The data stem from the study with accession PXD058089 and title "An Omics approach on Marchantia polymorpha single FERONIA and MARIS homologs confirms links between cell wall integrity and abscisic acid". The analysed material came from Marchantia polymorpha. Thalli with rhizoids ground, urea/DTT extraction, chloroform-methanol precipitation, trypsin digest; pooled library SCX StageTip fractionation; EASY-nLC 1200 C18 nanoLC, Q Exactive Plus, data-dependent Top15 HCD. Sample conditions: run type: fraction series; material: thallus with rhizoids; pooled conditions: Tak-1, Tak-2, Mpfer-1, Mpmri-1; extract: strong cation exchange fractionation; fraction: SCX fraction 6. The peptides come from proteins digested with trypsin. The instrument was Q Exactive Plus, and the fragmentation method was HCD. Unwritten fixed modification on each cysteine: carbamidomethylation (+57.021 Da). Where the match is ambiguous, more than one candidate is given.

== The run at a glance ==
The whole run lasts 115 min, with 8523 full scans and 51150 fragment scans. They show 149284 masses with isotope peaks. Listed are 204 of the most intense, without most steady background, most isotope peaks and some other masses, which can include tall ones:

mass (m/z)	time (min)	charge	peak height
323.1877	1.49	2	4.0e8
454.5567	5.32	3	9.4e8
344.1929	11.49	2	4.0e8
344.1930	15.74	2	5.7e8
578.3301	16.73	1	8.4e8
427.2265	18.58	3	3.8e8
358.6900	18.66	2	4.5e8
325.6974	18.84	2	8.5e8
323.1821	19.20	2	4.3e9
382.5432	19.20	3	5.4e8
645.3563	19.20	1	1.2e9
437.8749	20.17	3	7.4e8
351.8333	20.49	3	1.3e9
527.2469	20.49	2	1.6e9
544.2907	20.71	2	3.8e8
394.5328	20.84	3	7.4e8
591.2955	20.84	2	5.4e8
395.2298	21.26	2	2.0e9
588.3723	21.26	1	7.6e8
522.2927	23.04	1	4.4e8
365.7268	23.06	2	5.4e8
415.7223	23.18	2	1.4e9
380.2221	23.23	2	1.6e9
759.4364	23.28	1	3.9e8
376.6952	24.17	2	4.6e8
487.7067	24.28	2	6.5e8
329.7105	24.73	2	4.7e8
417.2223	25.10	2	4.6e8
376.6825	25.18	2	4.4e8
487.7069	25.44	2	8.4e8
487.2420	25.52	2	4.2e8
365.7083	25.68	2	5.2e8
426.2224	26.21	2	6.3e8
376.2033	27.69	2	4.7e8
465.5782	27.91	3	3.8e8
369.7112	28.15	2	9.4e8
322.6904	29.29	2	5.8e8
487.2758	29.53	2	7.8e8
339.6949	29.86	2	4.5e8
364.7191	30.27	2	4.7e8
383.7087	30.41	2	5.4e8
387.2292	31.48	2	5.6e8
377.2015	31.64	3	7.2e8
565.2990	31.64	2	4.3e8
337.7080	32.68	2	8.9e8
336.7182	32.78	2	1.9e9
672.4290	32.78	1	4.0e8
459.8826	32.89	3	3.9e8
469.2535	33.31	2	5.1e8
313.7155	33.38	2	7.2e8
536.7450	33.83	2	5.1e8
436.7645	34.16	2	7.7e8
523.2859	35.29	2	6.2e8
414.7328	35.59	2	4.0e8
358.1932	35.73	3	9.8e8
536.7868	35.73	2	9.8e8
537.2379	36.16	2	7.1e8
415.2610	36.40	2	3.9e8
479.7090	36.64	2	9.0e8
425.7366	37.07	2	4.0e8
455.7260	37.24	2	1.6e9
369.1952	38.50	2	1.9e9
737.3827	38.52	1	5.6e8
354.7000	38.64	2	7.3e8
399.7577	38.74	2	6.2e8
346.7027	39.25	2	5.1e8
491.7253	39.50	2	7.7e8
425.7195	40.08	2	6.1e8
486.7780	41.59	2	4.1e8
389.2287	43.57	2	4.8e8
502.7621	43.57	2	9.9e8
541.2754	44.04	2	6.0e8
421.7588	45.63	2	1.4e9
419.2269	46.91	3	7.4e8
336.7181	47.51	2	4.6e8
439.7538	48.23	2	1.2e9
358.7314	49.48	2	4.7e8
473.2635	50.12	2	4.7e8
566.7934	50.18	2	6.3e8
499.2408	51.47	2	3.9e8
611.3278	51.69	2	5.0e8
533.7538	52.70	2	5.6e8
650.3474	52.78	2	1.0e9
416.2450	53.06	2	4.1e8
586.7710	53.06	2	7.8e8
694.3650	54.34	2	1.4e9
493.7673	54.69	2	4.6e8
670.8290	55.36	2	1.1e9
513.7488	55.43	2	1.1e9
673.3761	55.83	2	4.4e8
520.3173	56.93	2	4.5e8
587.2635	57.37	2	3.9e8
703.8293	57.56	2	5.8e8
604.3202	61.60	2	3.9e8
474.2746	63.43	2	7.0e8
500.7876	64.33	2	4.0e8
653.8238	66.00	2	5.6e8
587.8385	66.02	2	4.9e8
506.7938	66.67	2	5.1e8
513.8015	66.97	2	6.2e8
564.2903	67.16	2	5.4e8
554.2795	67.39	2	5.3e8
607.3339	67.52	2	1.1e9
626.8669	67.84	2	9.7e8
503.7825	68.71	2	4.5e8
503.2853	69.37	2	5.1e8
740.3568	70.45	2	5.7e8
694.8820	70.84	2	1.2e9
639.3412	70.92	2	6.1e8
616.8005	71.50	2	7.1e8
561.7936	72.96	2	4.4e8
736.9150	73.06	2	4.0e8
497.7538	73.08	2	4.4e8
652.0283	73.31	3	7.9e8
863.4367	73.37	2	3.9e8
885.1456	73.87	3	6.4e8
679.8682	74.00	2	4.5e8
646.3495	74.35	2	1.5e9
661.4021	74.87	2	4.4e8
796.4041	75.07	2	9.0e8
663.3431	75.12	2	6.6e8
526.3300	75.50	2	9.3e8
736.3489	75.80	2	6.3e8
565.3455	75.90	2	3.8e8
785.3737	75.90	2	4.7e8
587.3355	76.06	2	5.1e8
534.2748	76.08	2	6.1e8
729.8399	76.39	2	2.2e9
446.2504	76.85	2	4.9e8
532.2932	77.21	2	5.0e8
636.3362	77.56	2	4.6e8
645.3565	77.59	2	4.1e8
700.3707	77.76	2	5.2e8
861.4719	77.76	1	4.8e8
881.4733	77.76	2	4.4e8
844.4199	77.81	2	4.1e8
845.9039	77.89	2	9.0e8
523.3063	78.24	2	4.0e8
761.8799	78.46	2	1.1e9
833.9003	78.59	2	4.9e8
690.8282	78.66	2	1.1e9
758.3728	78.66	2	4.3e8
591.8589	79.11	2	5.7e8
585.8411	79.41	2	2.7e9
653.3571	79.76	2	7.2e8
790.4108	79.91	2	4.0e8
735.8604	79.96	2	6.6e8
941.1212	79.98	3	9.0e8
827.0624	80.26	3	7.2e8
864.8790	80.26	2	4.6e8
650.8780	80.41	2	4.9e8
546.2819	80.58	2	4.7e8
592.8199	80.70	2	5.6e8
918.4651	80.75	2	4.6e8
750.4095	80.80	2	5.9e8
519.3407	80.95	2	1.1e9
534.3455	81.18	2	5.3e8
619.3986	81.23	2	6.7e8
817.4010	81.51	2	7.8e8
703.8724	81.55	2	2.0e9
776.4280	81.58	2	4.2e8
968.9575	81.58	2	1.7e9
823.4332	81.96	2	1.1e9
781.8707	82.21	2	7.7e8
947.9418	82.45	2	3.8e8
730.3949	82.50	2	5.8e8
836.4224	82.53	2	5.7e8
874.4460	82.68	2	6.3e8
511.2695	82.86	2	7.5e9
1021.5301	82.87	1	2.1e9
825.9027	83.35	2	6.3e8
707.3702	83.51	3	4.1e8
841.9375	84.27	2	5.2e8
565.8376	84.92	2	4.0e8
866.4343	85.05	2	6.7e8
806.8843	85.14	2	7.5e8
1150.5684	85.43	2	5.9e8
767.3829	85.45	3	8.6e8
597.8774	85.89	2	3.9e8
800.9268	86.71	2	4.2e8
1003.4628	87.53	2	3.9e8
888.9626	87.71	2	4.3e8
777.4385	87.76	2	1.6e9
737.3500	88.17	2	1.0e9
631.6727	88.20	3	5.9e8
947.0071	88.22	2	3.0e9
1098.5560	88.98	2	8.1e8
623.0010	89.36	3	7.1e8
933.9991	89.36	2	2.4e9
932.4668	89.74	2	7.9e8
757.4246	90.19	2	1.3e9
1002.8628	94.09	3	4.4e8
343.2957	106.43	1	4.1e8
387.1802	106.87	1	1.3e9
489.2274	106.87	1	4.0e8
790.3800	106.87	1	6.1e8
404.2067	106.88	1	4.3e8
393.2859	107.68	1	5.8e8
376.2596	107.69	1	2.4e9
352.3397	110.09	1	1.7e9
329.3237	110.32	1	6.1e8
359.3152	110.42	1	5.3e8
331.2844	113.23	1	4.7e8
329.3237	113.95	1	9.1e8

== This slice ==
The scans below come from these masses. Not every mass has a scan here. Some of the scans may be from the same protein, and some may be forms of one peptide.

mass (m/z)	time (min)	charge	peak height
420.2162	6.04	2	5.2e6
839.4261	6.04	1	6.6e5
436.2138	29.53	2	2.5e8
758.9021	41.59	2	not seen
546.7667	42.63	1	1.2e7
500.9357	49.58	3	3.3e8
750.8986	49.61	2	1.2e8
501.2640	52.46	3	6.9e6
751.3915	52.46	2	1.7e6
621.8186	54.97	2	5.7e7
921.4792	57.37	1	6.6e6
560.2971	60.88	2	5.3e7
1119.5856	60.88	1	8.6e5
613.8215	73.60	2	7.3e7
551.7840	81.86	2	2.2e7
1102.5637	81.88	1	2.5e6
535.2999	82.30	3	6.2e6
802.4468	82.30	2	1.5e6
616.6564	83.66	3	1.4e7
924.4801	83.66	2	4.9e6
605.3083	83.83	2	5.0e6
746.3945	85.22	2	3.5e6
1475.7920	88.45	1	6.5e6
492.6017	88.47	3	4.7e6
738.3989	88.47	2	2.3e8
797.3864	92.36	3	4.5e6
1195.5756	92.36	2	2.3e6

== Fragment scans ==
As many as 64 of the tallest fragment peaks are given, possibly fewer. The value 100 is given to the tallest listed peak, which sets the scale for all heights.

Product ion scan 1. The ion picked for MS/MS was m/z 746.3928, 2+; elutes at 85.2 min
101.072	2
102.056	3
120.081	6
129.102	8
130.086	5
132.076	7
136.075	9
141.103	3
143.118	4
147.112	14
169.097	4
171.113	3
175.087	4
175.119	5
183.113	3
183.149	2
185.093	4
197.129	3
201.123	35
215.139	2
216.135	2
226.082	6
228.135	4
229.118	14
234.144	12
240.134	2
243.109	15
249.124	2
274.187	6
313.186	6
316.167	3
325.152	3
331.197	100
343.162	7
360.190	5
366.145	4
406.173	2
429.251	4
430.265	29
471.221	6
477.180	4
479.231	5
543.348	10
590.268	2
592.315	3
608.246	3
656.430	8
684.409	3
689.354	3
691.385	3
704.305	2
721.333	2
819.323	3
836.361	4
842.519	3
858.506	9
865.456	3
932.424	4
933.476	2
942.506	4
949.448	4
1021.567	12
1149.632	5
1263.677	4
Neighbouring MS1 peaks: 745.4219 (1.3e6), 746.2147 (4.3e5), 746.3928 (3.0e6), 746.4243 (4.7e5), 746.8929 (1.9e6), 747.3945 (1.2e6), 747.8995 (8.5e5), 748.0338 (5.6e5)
Interpretation: DLNQYW(+15.99)IIVPSK
Conf.: more likely than not
From: Ricin B lectin domain-containing protein (AXG93_4079s1000, A0A176VUP4), if the peptide is right
Matched peaks:
* 147.11 = y1
* 234.14 = y2
* 331.20 = y3
* 430.27 = y4
* 543.35 = y5
* 656.43 = y6
* 858.51 = y7
* 1021.57 = y8
* 1149.63 = y9
* 1263.68 = y10
* 229.12 = b2
* 343.16 = b3
* 471.22 = b4
* 836.36 = b6
* 949.45 = b7
* 129.10 = y1-H2O
* 130.09 = y1-NH3
* 216.14 = y2-H2O
* 313.19 = y3-H2O
* 325.15 = b3-H2O
* 819.32 = b6-NH3
* 932.42 = b7-NH3
* 201.12 = a2
* 185.09 = int PS
* 197.13 = int VP
* 228.14 = int LN
* 243.11 = int NQ
* 316.17 = int W(+15.99)I
* 366.15 = int YW(+15.99)
* 406.17 = int NQY
* 429.25 = int W(+15.99)II
* 479.23 = int YW(+15.99)I
* 592.32 = int YW(+15.99)II
* 608.25 = int NQYW(+15.99)
* 101.07 = Q immonium
* 136.08 = Y immonium

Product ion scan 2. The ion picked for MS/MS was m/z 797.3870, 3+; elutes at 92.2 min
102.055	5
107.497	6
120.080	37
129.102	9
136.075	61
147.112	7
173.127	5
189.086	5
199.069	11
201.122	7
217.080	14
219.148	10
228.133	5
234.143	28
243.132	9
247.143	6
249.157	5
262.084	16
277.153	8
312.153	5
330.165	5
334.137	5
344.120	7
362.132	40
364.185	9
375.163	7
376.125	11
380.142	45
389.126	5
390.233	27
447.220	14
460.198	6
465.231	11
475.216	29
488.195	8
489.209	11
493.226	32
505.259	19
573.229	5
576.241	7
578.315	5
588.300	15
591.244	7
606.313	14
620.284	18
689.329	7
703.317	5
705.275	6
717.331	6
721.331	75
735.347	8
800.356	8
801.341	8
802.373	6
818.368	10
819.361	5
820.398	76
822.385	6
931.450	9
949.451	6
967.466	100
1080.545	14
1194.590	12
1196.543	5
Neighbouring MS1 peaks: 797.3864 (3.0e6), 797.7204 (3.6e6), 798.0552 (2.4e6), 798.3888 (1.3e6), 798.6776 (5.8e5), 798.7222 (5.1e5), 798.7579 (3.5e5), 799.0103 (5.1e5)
Interpretation: ESYLIESLNM(+15.99)NLFVTDDGVSK
Conf.: almost certain
From: Ricin B lectin domain-containing protein (AXG93_4079s1000, A0A176VUP4)
Matched peaks:
* 147.11 = y1
* 234.14 = y2
* 390.23 = y4
* 505.26 = y5
* 620.28 = y6
* 721.33 = y7
* 820.40 = y8
* 967.47 = y9
* 1080.55 = y10
* 1194.59 = y11
* 949.45 = y17++
* 217.08 = b2
* 380.14 = b3
* 493.23 = b4
* 606.31 = b5
* 735.35 = b6
* 822.39 = b7
* 1196.54 = b10
* 129.10 = y1-H2O
* 703.32 = y7-H2O
* 199.07 = b2-H2O
* 362.13 = b3-H2O
* 475.22 = b4-H2O
* 588.30 = b5-H2O
* 102.06 = a1
* 189.09 = a2
* 465.23 = a4
* 578.32 = a5
* 173.13 = int SL-CO
* 201.12 = int SL
* 219.15 = int FV-CO
* 228.13 = int LN
* 243.13 = int IE
* 247.14 = int FV
* 249.16 = int YL-CO
* 262.08 = int NM(+15.99)
* 277.15 = int YL
* 312.15 = int IES-H2O
* 330.17 = int IES
* 364.19 = int SYL
* 376.13 = int NM(+15.99)N
* 389.13 = int TDDG
* 489.21 = int LNM(+15.99)N
* 120.08 = F immonium
* 136.08 = Y immonium

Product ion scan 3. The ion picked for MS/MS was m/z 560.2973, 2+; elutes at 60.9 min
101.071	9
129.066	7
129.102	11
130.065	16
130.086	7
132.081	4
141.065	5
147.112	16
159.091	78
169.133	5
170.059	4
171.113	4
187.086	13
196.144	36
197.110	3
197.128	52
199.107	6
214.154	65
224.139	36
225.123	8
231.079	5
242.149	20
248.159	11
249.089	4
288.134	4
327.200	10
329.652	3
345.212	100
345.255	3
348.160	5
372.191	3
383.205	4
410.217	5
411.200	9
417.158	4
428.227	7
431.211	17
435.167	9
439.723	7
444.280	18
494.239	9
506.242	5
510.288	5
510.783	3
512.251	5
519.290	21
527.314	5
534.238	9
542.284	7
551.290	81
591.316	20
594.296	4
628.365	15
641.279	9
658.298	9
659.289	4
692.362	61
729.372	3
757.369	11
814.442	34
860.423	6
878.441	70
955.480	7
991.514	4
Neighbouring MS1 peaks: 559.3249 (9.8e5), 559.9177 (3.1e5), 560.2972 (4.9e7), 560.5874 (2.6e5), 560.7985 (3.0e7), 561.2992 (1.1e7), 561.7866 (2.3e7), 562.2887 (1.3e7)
Interpretation: QLWTM(+15.99)VPTK
Conf.: almost certain
From: Ricin B lectin domain-containing protein (AXG93_4079s1000, A0A176VUP4)
Matched peaks:
* 147.11 = y1
* 248.16 = y2
* 345.21 = y3
* 444.28 = y4
* 591.32 = y5
* 692.36 = y6
* 878.44 = y7
* 439.72 = y7++
* 242.15 = b2
* 428.23 = b3
* 129.10 = y1-H2O
* 130.09 = y1-NH3
* 327.20 = y3-H2O
* 527.31 = y5-CH4SO
* 628.37 = y6-CH4SO
* 814.44 = y7-CH4SO
* 860.42 = y7-H2O
* 431.21 = y7-NH3++
* 224.14 = b2-H2O
* 225.12 = b2-NH3
* 410.22 = b3-H2O
* 411.20 = b3-NH3
* 512.25 = b4-NH3
* 658.30 = b5-H2O
* 659.29 = b5-NH3
* 757.37 = b6-H2O
* 101.07 = a1
* 214.15 = a2
* 551.29 = prec-H2O++
* 169.13 = int VP-CO
* 171.11 = int PT-CO
* 197.13 = int VP
* 199.11 = int PT
* 231.08 = int TM(+15.99)-H2O
* 249.09 = int TM(+15.99)
* 288.13 = int WT
* 348.16 = int TM(+15.99)V
* 417.16 = int WTM(+15.99)-H2O
* 435.17 = int WTM(+15.99)
* 534.24 = int WTM(+15.99)V
* 159.09 = W immonium

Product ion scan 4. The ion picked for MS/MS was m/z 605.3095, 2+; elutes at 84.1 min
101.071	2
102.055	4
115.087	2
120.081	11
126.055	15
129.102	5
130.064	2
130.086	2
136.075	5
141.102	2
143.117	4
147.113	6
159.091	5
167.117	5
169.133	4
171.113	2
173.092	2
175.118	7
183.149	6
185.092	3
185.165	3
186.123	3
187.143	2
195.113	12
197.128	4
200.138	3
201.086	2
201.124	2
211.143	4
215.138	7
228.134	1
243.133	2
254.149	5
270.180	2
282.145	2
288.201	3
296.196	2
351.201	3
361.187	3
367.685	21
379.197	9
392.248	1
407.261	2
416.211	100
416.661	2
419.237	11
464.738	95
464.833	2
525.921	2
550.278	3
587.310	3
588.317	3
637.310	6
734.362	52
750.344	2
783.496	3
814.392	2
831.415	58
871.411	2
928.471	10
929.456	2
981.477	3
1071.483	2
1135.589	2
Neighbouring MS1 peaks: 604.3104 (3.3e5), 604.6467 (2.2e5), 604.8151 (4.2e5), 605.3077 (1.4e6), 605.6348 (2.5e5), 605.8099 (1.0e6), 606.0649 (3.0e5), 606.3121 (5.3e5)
Interpretation: (-17.03)-QGIPPPSMPFR
Conf.: almost certain
From: Ricin B lectin domain-containing protein (AXG93_4079s1000, A0A176VUP4)
Matched peaks:
* 175.12 = y1
* 419.24 = y3
* 550.28 = y4
* 637.31 = y5
* 734.36 = y6
* 367.69 = y6++
* 831.42 = y7
* 416.21 = y7++
* 928.47 = y8
* 464.74 = y8++
* 282.15 = b3
* 379.20 = b4
* 814.39 = y7-NH3
* 361.19 = b4-H2O
* 254.15 = a3
* 351.20 = a4
* 143.12 = int GI-CO
* 167.12 = int PP-CO
* 171.11 = int GI
* 183.15 = int IP-CO
* 185.09 = int PS
* 195.11 = int PP
* 211.14 = int IP
* 101.07 = Q immonium
* 120.08 = F immonium

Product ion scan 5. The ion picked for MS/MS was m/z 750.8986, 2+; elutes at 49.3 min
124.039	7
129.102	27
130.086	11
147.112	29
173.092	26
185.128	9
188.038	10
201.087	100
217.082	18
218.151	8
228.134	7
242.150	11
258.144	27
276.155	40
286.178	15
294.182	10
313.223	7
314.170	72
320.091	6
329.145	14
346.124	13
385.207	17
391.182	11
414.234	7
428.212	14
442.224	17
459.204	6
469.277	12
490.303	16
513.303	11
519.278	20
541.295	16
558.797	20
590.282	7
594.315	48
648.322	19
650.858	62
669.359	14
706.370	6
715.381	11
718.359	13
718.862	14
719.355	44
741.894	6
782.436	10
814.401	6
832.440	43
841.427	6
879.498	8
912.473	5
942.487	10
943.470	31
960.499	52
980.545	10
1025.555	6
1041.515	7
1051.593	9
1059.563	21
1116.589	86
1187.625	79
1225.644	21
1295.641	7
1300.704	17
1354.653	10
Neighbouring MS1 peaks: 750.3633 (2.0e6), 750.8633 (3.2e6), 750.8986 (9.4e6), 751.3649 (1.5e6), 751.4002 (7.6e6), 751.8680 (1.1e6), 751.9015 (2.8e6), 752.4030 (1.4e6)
Interpretation: AEIAGVQLAEKDEK
Conf.: almost certain
From: Ricin B lectin domain-containing protein (AXG93_4079s1000, A0A176VUP4)
Matched peaks:
* 147.11 = y1
* 276.16 = y2
* 391.18 = y3
* 519.28 = y4
* 648.32 = y5
* 719.36 = y6
* 832.44 = y7
* 960.50 = y8
* 1059.56 = y9
* 1116.59 = y10
* 558.80 = y10++
* 1187.63 = y11
* 594.32 = y11++
* 1300.70 = y12
* 650.86 = y12++
* 715.38 = y13++
* 201.09 = b2
* 314.17 = b3
* 385.21 = b4
* 442.22 = b5
* 541.30 = b6
* 669.36 = b7
* 782.44 = b8
* 1225.64 = b12
* 129.10 = y1-H2O
* 130.09 = y1-NH3
* 258.14 = y2-H2O
* 942.49 = y8-H2O
* 943.47 = y8-NH3
* 706.37 = y13-H2O++
* 173.09 = a2
* 286.18 = a3
* 414.23 = a5
* 513.30 = a6
* 741.89 = prec-H2O++
* 185.13 = int IA
* 228.13 = int VQ
* 242.15 = int QL

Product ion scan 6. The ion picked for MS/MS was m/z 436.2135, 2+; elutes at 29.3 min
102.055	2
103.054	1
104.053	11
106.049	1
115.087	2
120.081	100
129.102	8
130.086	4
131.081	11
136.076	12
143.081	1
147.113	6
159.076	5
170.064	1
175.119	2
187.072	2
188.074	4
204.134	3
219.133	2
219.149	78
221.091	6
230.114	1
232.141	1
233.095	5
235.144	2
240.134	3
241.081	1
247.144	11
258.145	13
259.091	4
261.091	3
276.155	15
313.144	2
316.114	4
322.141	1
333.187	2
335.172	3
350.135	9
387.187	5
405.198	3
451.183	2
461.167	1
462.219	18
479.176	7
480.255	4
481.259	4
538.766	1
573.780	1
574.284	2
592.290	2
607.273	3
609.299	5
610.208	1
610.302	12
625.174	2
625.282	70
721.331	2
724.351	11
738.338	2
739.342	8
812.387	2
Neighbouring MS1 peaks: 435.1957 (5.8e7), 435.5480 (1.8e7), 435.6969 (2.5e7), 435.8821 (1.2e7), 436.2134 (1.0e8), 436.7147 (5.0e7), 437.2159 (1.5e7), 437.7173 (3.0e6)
Interpretation: FVYGEEK
Conf.: almost certain
From: Ricin B lectin domain-containing protein (AXG93_4079s1000, A0A176VUP4)
Matched peaks:
* 147.11 = y1
* 276.16 = y2
* 405.20 = y3
* 462.22 = y4
* 625.28 = y5
* 313.14 = y5++
* 724.35 = y6
* 247.14 = b2
* 129.10 = y1-H2O
* 130.09 = y1-NH3
* 258.15 = y2-H2O
* 387.19 = y3-H2O
* 607.27 = y5-H2O
* 219.15 = a2
* 159.08 = int GE-CO
* 187.07 = int GE
* 221.09 = int YG
* 241.08 = int EE-H2O
* 259.09 = int EE
* 316.11 = int GEE
* 350.14 = int YGE
* 479.18 = int YGEE
* 102.06 = E immonium
* 120.08 = F immonium
* 136.08 = Y immonium

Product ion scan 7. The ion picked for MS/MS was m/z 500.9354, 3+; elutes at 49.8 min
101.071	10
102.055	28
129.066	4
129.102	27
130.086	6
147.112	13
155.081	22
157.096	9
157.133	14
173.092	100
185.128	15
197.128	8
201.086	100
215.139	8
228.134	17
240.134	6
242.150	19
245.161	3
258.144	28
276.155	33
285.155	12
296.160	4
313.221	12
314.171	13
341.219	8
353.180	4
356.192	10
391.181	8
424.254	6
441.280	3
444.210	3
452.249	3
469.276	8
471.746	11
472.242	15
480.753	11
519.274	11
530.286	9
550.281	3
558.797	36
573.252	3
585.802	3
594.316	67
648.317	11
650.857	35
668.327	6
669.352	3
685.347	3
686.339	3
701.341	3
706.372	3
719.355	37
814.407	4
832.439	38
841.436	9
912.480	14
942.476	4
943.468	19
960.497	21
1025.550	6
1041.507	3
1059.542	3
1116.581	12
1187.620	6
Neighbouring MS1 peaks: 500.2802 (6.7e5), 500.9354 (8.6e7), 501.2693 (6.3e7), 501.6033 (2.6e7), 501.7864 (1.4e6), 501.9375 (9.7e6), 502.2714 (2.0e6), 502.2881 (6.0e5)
Same neutral mass as scan 5, at another charge. Recurring here: that scan's y6, y7, y8, y10, y10++, y11, y11++ and y12++.
Interpretation: AEIAGVQLAEKDEK
Conf.: almost certain
From: Ricin B lectin domain-containing protein (AXG93_4079s1000, A0A176VUP4)
Matched peaks:
* 147.11 = y1
* 276.16 = y2
* 391.18 = y3
* 519.27 = y4
* 648.32 = y5
* 719.36 = y6
* 832.44 = y7
* 960.50 = y8
* 480.75 = y8++
* 530.29 = y9++
* 1116.58 = y10
* 558.80 = y10++
* 1187.62 = y11
* 594.32 = y11++
* 650.86 = y12++
* 201.09 = b2
* 314.17 = b3
* 669.35 = b7
* 129.10 = y1-H2O
* 130.09 = y1-NH3
* 258.14 = y2-H2O
* 701.34 = y6-H2O
* 943.47 = y8-NH3
* 471.75 = y8-H2O++
* 472.24 = y8-NH3++
* 550.28 = y10-NH3++
* 585.80 = y11-NH3++
* 706.37 = y13-H2O++
* 296.16 = b3-H2O
* 173.09 = a2
* 129.07 = int AG
* 157.10 = int GV
* 157.13 = int IA-CO
* 185.13 = int IA
* 228.13 = int VQ
* 242.15 = int QL
* 285.16 = int GVQ
* 341.22 = int VQL
* 356.19 = int AGVQ
* 444.21 = int AEKD
* 101.07 = Q immonium
* 102.06 = E immonium

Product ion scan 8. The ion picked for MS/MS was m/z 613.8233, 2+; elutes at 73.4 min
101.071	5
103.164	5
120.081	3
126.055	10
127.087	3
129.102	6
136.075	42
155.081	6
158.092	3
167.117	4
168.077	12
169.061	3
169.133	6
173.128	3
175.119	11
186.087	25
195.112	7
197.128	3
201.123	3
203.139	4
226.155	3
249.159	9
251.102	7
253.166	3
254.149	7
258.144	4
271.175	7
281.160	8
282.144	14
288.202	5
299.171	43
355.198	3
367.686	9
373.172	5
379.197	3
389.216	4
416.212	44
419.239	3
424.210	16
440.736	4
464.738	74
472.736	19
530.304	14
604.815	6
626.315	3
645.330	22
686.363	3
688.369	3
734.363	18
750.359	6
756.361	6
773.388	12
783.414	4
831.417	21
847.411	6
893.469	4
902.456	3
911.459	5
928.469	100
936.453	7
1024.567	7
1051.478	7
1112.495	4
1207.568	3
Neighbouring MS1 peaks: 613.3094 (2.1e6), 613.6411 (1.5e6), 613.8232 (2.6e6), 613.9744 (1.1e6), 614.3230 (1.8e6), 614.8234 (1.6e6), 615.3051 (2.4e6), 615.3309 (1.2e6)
Relative to scan 4, this peptide measures about 17.03 Da heavier. Recurring here: that scan's y1, y3, y6, y6++, y7, y7++, y8 and y8++. Moved by the same mass: that scan's b3 to 299.17.
Interpretation: QGIPPPSMPFR
Conf.: almost certain
From: Ricin B lectin domain-containing protein (AXG93_4079s1000, A0A176VUP4)
Matched peaks:
* 175.12 = y1
* 419.24 = y3
* 734.36 = y6
* 367.69 = y6++
* 831.42 = y7
* 416.21 = y7++
* 928.47 = y8
* 464.74 = y8++
* 186.09 = b2
* 299.17 = b3
* 168.08 = b2-H2O
* 169.06 = b2-NH3
* 281.16 = b3-H2O
* 282.14 = b3-NH3
* 379.20 = b4-NH3
* 101.07 = a1
* 158.09 = a2
* 271.18 = a3
* 604.82 = prec-H2O++
* 167.12 = int PP-CO
* 195.11 = int PP
* 120.08 = F immonium

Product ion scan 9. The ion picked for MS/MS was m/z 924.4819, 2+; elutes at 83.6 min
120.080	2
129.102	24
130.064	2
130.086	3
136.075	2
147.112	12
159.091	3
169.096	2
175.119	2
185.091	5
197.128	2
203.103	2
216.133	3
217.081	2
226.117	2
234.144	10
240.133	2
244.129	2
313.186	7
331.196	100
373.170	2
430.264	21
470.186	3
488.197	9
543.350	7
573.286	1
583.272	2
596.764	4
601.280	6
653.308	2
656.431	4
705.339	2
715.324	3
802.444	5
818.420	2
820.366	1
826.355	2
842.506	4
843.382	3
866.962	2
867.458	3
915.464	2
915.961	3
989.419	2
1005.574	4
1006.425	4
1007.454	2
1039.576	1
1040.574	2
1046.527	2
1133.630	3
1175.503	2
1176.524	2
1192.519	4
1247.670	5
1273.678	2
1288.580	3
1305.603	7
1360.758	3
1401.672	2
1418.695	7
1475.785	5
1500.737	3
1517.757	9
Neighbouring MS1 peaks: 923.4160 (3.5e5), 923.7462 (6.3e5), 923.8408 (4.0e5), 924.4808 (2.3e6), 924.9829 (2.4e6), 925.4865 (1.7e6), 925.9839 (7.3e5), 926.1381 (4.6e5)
Interpretation: DEKDLNQYWIIVPSK
Conf.: almost certain
From: Ricin B lectin domain-containing protein (AXG93_4079s1000, A0A176VUP4)
Matched peaks:
* 147.11 = y1
* 234.14 = y2
* 331.20 = y3
* 430.26 = y4
* 543.35 = y5
* 656.43 = y6
* 842.51 = y7
* 1005.57 = y8
* 1133.63 = y9
* 1247.67 = y10
* 1360.76 = y11
* 1475.79 = y12
* 802.44 = y13++
* 866.96 = y14++
* 373.17 = b3
* 488.20 = b4
* 601.28 = b5
* 715.32 = b6
* 843.38 = b7
* 1192.52 = b9
* 596.76 = b9++
* 1305.60 = b10
* 653.31 = b10++
* 1418.70 = b11
* 1517.76 = b12
* 129.10 = y1-H2O
* 130.09 = y1-NH3
* 216.13 = y2-H2O
* 313.19 = y3-H2O
* 470.19 = b4-H2O
* 583.27 = b5-H2O
* 826.36 = b7-NH3
* 989.42 = b8-NH3
* 1175.50 = b9-NH3
* 1288.58 = b10-NH3
* 1401.67 = b11-NH3
* 1500.74 = b12-NH3
* 217.08 = a2
* 573.29 = a5
* 915.46 = prec-H2O++
* 915.96 = prec-NH3++
* 185.09 = int PS
* 197.13 = int VP
* 244.13 = int KD
* 136.08 = Y immonium
* 159.09 = W immonium
* 867.46 = y14++ iso1

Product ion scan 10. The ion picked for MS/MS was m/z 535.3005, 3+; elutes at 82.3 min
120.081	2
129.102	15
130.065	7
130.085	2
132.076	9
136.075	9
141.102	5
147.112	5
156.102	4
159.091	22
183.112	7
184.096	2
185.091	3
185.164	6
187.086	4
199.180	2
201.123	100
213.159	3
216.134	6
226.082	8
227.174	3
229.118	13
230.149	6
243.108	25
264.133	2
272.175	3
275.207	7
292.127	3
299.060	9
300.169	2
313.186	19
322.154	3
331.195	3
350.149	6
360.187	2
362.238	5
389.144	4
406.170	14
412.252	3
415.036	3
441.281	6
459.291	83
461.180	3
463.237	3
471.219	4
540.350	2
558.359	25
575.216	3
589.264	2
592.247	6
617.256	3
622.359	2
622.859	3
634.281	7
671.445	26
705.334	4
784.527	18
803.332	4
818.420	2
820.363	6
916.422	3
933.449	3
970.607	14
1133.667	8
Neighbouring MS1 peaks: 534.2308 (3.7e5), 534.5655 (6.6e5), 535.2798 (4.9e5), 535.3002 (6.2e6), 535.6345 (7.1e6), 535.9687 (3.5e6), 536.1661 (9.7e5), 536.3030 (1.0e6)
Interpretation: DLNQYWIIVPSKK
Conf.: almost certain
From: Ricin B lectin domain-containing protein (AXG93_4079s1000, A0A176VUP4)
Matched peaks:
* 147.11 = y1
* 275.21 = y2
* 362.24 = y3
* 459.29 = y4
* 230.15 = y4++
* 558.36 = y5
* 671.45 = y6
* 784.53 = y7
* 970.61 = y8
* 1133.67 = y9
* 229.12 = b2
* 471.22 = b4
* 634.28 = b5
* 820.36 = b6
* 933.45 = b7
* 129.10 = y1-H2O
* 130.09 = y1-NH3
* 441.28 = y4-H2O
* 540.35 = y5-H2O
* 622.36 = y10-H2O++
* 622.86 = y10-NH3++
* 617.26 = b5-NH3
* 803.33 = b6-NH3
* 916.42 = b7-NH3
* 201.12 = a2
* 185.09 = int PS
* 185.16 = int IV-CO
* 199.18 = int II-CO
* 213.16 = int IV
* 216.13 = int SK
* 227.17 = int II
* 243.11 = int NQ
* 264.13 = int QY-CO
* 272.18 = int WI-CO
* 292.13 = int QY
* 300.17 = int WI
* 313.19 = int PSK
* 322.15 = int YW-CO
* 350.15 = int YW
* 406.17 = int NQY
* 412.25 = int VPSK
* 592.25 = int NQYW
* 136.08 = Y immonium
* 159.09 = W immonium

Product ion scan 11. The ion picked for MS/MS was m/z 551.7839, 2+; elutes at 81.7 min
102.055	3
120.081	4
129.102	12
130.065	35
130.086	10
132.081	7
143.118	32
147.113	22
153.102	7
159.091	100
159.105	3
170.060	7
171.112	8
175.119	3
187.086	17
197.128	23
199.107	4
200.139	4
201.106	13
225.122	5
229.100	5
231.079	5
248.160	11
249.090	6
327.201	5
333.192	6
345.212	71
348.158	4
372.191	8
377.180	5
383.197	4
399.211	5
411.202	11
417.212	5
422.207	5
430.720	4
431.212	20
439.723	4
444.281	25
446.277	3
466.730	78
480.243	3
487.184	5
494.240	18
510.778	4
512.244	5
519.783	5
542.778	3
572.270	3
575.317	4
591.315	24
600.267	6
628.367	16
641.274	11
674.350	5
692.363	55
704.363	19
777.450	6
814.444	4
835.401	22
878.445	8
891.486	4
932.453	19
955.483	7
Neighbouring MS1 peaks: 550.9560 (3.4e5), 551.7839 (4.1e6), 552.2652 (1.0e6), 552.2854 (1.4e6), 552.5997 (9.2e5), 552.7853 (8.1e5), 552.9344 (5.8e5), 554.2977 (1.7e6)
Against scan 3, the neutral mass is about 17.03 Da lighter. Shared peaks include scan 3's y1, y2, y3, y4, y5, y6, y7 and y7++. Shifted by that mass: that scan's b2 to 225.12, b3 to 411.20.
Interpretation: (-17.03)-QLWTM(+15.99)VPTK
Conf.: almost certain
From: Ricin B lectin domain-containing protein (AXG93_4079s1000, A0A176VUP4)
Matched peaks:
* 147.11 = y1
* 248.16 = y2
* 345.21 = y3
* 444.28 = y4
* 591.32 = y5
* 692.36 = y6
* 878.45 = y7
* 439.72 = y7++
* 225.12 = b2
* 411.20 = b3
* 512.24 = b4
* 129.10 = y1-H2O
* 130.09 = y1-NH3
* 327.20 = y3-H2O
* 628.37 = y6-CH4SO
* 674.35 = y6-H2O
* 814.44 = y7-CH4SO
* 430.72 = y7-H2O++
* 431.21 = y7-NH3++
* 494.24 = b4-H2O
* 641.27 = b5-H2O
* 197.13 = a2
* 519.78 = prec-CH4SO++
* 542.78 = prec-H2O++
* 171.11 = int PT-CO
* 199.11 = int PT
* 231.08 = int TM(+15.99)-H2O
* 249.09 = int TM(+15.99)
* 348.16 = int TM(+15.99)V
* 159.09 = W immonium

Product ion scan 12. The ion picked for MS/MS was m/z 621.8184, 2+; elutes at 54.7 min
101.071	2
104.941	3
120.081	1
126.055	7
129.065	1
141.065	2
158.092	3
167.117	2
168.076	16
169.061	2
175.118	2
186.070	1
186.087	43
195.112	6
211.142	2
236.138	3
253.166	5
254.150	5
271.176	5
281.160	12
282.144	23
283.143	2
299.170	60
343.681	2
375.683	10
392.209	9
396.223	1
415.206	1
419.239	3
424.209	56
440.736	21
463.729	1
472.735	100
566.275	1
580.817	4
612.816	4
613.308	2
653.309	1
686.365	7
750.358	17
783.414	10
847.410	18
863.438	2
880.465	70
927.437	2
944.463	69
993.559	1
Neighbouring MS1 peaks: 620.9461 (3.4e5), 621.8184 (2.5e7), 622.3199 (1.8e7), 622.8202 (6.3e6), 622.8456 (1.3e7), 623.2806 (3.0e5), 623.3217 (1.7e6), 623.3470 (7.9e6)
Compared with scan 8, this peptide measures about 15.99 Da heavier. Recurring here: scan 8's b2, b3, y1 and y3. Shifted by that mass, divided by the ion's charge: that scan's y6 to 750.36, y6++ to 375.68, y7 to 847.41, y7++ to 424.21, y8 to 944.46.
Interpretation: QGIPPPSM(+15.99)PFR
Conf.: almost certain
From: Ricin B lectin domain-containing protein (AXG93_4079s1000, A0A176VUP4)
Matched peaks:
* 175.12 = y1
* 419.24 = y3
* 566.28 = y4
* 653.31 = y5
* 750.36 = y6
* 375.68 = y6++
* 847.41 = y7
* 424.21 = y7++
* 944.46 = y8
* 472.74 = y8++
* 186.09 = b2
* 299.17 = b3
* 396.22 = b4
* 686.37 = y6-CH4SO
* 343.68 = y6-CH4SO++
* 783.41 = y7-CH4SO
* 392.21 = y7-CH4SO++
* 415.21 = y7-H2O++
* 880.47 = y8-CH4SO
* 927.44 = y8-NH3
* 440.74 = y8-CH4SO++
* 463.73 = y8-H2O++
* 168.08 = b2-H2O
* 169.06 = b2-NH3
* 281.16 = b3-H2O
* 282.14 = b3-NH3
* 101.07 = a1
* 158.09 = a2
* 271.18 = a3
* 612.82 = prec-H2O++
* 613.31 = prec-NH3++
* 167.12 = int PP-CO
* 195.11 = int PP
* 211.14 = int IP
* 120.08 = F immonium

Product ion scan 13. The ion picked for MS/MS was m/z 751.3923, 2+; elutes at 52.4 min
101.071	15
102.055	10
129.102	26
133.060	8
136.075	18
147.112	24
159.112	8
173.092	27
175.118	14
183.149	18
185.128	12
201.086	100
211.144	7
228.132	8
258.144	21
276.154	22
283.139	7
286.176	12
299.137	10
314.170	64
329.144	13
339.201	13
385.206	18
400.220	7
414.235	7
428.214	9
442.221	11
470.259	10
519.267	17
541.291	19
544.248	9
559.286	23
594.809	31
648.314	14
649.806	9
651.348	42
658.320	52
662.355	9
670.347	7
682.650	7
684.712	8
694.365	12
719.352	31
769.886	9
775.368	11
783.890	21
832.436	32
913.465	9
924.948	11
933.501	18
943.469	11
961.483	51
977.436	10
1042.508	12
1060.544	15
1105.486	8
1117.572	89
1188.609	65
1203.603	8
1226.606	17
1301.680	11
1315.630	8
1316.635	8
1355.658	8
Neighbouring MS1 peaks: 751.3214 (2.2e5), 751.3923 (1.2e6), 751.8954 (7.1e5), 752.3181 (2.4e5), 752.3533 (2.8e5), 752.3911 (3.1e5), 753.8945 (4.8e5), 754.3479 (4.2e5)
Relative to scan 7, this peptide measures about 0.99 Da heavier. Recurring here: scan 7's b2, b3, y1, y2, y4, y5, y6 and y7. Shifted by that mass, divided by the ion's charge: scan 7's b7 to 670.35, y8 to 961.48, y10 to 1117.57, y10++ to 559.29, y11 to 1188.61.
Interpretation: AEIAGVQ(+0.98)LAEKDEK
Conf.: almost certain
From: Ricin B lectin domain-containing protein (AXG93_4079s1000, A0A176VUP4)
Matched peaks:
* 147.11 = y1
* 276.15 = y2
* 519.27 = y4
* 648.31 = y5
* 719.35 = y6
* 832.44 = y7
* 961.48 = y8
* 1060.54 = y9
* 1117.57 = y10
* 559.29 = y10++
* 1188.61 = y11
* 594.81 = y11++
* 1301.68 = y12
* 651.35 = y12++
* 201.09 = b2
* 314.17 = b3
* 385.21 = b4
* 442.22 = b5
* 541.29 = b6
* 670.35 = b7
* 1226.61 = b12
* 1355.66 = b13
* 129.10 = y1-H2O
* 258.14 = y2-H2O
* 943.47 = y8-H2O
* 173.09 = a2
* 286.18 = a3
* 414.24 = a5
* 185.13 = int IA
* 228.13 = int AGV
* 102.06 = E immonium

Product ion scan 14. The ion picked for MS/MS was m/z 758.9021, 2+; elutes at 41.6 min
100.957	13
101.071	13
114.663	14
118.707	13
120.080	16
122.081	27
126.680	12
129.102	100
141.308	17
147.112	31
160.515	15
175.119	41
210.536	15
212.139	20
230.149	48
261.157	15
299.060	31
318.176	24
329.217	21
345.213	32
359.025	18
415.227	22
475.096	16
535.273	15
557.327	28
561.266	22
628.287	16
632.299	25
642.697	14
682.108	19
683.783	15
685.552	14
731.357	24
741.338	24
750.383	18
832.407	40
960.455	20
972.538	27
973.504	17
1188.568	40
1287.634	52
Interpretation: TKVDLQTVAAGDGNK
Conf.: almost certain
From: Ricin B lectin domain-containing protein (AXG93_4079s1000, A0A176VUP4)
Matched peaks:
* 147.11 = y1
* 261.16 = y2
* 318.18 = y3
* 561.27 = y6
* 632.30 = y7
* 731.36 = y8
* 832.41 = y9
* 1188.57 = y12
* 1287.63 = y13
* 230.15 = b2
* 329.22 = b3
* 557.33 = b5
* 129.10 = y1-H2O
* 212.14 = b2-H2O
* 750.38 = prec-NH3++
* 101.07 = Q immonium

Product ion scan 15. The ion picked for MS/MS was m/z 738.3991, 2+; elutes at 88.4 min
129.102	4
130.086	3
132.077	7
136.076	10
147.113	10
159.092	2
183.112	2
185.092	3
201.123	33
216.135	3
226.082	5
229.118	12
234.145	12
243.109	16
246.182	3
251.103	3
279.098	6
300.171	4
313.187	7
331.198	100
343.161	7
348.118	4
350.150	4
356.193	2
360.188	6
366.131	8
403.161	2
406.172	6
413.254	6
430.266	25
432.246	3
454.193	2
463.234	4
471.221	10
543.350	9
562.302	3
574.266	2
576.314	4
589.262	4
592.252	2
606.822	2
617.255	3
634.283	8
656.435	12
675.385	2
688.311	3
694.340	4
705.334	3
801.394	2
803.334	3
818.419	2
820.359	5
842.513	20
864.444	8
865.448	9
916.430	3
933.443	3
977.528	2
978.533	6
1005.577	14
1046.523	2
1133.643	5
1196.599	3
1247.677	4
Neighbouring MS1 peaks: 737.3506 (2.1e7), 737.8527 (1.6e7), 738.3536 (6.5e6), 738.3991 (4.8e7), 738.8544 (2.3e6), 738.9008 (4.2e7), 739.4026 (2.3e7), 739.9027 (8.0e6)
Compared with scan 10, this peptide measures about 128.10 Da lighter. Shared peaks include that scan's b2, b4, b5, b6, b7 and y1. Shifted by that mass: that scan's y3 to 234.15 (y2 here), y4 to 331.20 (y3 here), y5 to 430.27 (y4 here), y6 to 543.35 (y5 here), y7 to 656.44 (y6 here).
Interpretation: DLNQYWIIVPSK
Conf.: almost certain
From: Ricin B lectin domain-containing protein (AXG93_4079s1000, A0A176VUP4)
Matched peaks:
* 147.11 = y1
* 234.15 = y2
* 331.20 = y3
* 430.27 = y4
* 543.35 = y5
* 656.44 = y6
* 842.51 = y7
* 1005.58 = y8
* 1133.64 = y9
* 1247.68 = y10
* 229.12 = b2
* 343.16 = b3
* 471.22 = b4
* 634.28 = b5
* 820.36 = b6
* 933.44 = b7
* 1046.52 = b8
* 129.10 = y1-H2O
* 130.09 = y1-NH3
* 216.14 = y2-H2O
* 313.19 = y3-H2O
* 454.19 = b4-NH3
* 617.26 = b5-NH3
* 803.33 = b6-NH3
* 201.12 = a2
* 185.09 = int PS
* 243.11 = int NQ
* 300.17 = int WI
* 350.15 = int YW
* 356.19 = int LNQ
* 406.17 = int NQY
* 413.25 = int WII
* 463.23 = int YWI
* 576.31 = int YWII
* 592.25 = int NQYW
* 136.08 = Y immonium
* 159.09 = W immonium
Looks chimeric with: YDSMLGIFDADVK, 2+, precursor 737.35. Ions: y2 246.18, b2 279.10, b3 366.13, y4 432.25, y6 694.34, y8 864.44, y9 977.53

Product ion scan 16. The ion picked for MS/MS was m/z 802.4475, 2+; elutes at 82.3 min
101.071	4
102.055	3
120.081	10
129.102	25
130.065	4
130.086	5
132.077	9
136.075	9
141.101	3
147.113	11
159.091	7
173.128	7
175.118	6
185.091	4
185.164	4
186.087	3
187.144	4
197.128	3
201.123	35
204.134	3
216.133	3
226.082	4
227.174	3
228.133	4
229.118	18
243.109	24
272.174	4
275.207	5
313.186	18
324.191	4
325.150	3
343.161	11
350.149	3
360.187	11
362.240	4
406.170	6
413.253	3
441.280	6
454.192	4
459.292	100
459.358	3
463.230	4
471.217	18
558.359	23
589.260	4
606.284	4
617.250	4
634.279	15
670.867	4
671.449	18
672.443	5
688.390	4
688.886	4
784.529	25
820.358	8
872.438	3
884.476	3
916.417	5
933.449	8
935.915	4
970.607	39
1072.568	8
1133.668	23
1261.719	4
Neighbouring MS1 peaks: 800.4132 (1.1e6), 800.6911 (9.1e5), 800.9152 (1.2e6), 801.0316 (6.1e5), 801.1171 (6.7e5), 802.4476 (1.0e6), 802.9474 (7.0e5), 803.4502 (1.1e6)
The same neutral mass as scan 10, in a different charge state and at about the same time. Recurring here: that scan's y2, y3, y4, y5, y6, y7, y8 and y9.
Interpretation: DLNQYWIIVPSKK
Conf.: almost certain
From: Ricin B lectin domain-containing protein (AXG93_4079s1000, A0A176VUP4)
Matched peaks:
* 147.11 = y1
* 275.21 = y2
* 362.24 = y3
* 459.29 = y4
* 558.36 = y5
* 671.45 = y6
* 784.53 = y7
* 970.61 = y8
* 1133.67 = y9
* 1261.72 = y10
* 688.39 = y11++
* 229.12 = b2
* 343.16 = b3
* 471.22 = b4
* 634.28 = b5
* 820.36 = b6
* 933.45 = b7
* 129.10 = y1-H2O
* 130.09 = y1-NH3
* 441.28 = y4-H2O
* 325.15 = b3-H2O
* 454.19 = b4-NH3
* 617.25 = b5-NH3
* 916.42 = b7-NH3
* 201.12 = a2
* 606.28 = a5
* 185.09 = int PS
* 197.13 = int VP
* 216.13 = int SK
* 227.17 = int II
* 228.13 = int LN
* 243.11 = int NQ
* 313.19 = int PSK
* 350.15 = int YW
* 406.17 = int NQY
* 413.25 = int WII
* 463.23 = int YWI
* 101.07 = Q immonium
* 136.08 = Y immonium
* 159.09 = W immonium
* 688.89 = y11++ iso1

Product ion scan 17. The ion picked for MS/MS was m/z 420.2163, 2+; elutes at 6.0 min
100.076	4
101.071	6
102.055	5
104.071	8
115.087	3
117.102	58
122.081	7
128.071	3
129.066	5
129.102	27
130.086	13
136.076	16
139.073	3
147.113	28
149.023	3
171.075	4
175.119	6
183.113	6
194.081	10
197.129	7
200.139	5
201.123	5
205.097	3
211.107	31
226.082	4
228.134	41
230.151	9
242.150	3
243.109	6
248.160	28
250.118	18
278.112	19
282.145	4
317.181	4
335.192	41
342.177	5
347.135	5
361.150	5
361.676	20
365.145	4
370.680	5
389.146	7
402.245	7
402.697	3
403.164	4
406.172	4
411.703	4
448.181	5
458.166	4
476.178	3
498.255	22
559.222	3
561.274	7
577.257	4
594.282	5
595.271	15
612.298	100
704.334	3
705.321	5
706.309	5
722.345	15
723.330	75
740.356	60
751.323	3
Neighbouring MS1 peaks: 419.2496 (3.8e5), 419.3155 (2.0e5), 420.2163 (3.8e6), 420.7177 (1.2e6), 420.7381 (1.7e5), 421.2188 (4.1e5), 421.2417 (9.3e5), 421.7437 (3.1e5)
Interpretation: VQNYSTK
Conf.: almost certain
From: Ricin B lectin domain-containing protein (AXG93_4079s1000, A0A176VUP4)
Matched peaks:
* 147.11 = y1
* 248.16 = y2
* 335.19 = y3
* 498.26 = y4
* 612.30 = y5
* 740.36 = y6
* 370.68 = y6++
* 228.13 = b2
* 342.18 = b3
* 129.10 = y1-H2O
* 130.09 = y1-NH3
* 230.15 = y2-H2O
* 317.18 = y3-H2O
* 594.28 = y5-H2O
* 595.27 = y5-NH3
* 722.35 = y6-H2O
* 723.33 = y6-NH3
* 361.68 = y6-H2O++
* 211.11 = b2-NH3
* 200.14 = a2
* 411.70 = prec-NH3++
* 243.11 = int QN
* 250.12 = int NY-CO
* 278.11 = int NY
* 347.14 = int NYS-H2O
* 365.15 = int NYS
* 406.17 = int QNY
* 101.07 = Q immonium
* 136.08 = Y immonium

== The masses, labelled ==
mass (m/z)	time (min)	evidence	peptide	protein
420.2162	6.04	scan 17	VQNYSTK	Ricin B lectin domain-containing protein (A0A176VUP4)
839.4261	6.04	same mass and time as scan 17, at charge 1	VQNYSTK	Ricin B lectin domain-containing protein (A0A176VUP4)
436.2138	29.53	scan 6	FVYGEEK	Ricin B lectin domain-containing protein (A0A176VUP4)
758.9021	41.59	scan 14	TKVDLQTVAAGDGNK	Ricin B lectin domain-containing protein (A0A176VUP4)
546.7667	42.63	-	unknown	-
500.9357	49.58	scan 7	AEIAGVQLAEKDEK	Ricin B lectin domain-containing protein (A0A176VUP4)
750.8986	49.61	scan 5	AEIAGVQLAEKDEK	Ricin B lectin domain-containing protein (A0A176VUP4)
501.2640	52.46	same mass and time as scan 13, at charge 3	AEIAGVQ(+0.98)LAEKDEK	Ricin B lectin domain-containing protein (A0A176VUP4)
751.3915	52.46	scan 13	AEIAGVQ(+0.98)LAEKDEK	Ricin B lectin domain-containing protein (A0A176VUP4)
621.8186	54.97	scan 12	QGIPPPSM(+15.99)PFR	Ricin B lectin domain-containing protein (A0A176VUP4)
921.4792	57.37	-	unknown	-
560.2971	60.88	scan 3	QLWTM(+15.99)VPTK	Ricin B lectin domain-containing protein (A0A176VUP4)
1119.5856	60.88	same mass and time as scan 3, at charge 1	QLWTM(+15.99)VPTK	Ricin B lectin domain-containing protein (A0A176VUP4)
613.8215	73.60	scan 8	QGIPPPSMPFR	Ricin B lectin domain-containing protein (A0A176VUP4)
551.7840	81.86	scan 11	(-17.03)-QLWTM(+15.99)VPTK	Ricin B lectin domain-containing protein (A0A176VUP4)
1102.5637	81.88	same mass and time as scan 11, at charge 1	(-17.03)-QLWTM(+15.99)VPTK	Ricin B lectin domain-containing protein (A0A176VUP4)
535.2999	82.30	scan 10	DLNQYWIIVPSKK	Ricin B lectin domain-containing protein (A0A176VUP4)
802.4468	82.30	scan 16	DLNQYWIIVPSKK	Ricin B lectin domain-containing protein (A0A176VUP4)
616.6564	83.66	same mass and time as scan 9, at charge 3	DEKDLNQYWIIVPSK	Ricin B lectin domain-containing protein (A0A176VUP4)
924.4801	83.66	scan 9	DEKDLNQYWIIVPSK	Ricin B lectin domain-containing protein (A0A176VUP4)
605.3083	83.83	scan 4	(-17.03)-QGIPPPSMPFR	Ricin B lectin domain-containing protein (A0A176VUP4)
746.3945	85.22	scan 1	DLNQYW(+15.99)IIVPSK (uncertain)	Ricin B lectin domain-containing protein (A0A176VUP4), if the peptide is right
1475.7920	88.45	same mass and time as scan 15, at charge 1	DLNQYWIIVPSK	Ricin B lectin domain-containing protein (A0A176VUP4)
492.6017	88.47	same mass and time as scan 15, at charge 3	DLNQYWIIVPSK	Ricin B lectin domain-containing protein (A0A176VUP4)
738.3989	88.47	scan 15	DLNQYWIIVPSK	Ricin B lectin domain-containing protein (A0A176VUP4)
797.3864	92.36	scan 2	ESYLIESLNM(+15.99)NLFVTDDGVSK	Ricin B lectin domain-containing protein (A0A176VUP4)
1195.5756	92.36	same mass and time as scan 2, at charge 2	ESYLIESLNM(+15.99)NLFVTDDGVSK	Ricin B lectin domain-containing protein (A0A176VUP4)

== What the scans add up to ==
- Scans 2, 3, 4, 5, 6, 7, 8, 9, 10, 11, 12, 13, 14, 15, 16 and 17: 10 peptides of Ricin B lectin domain-containing protein (AXG93_4079s1000, A0A176VUP4). These scans cover residues 174-182, 191-210, 237-247, 256-262 and 290-337 of its 393 residues. Scan 1 may belong here too.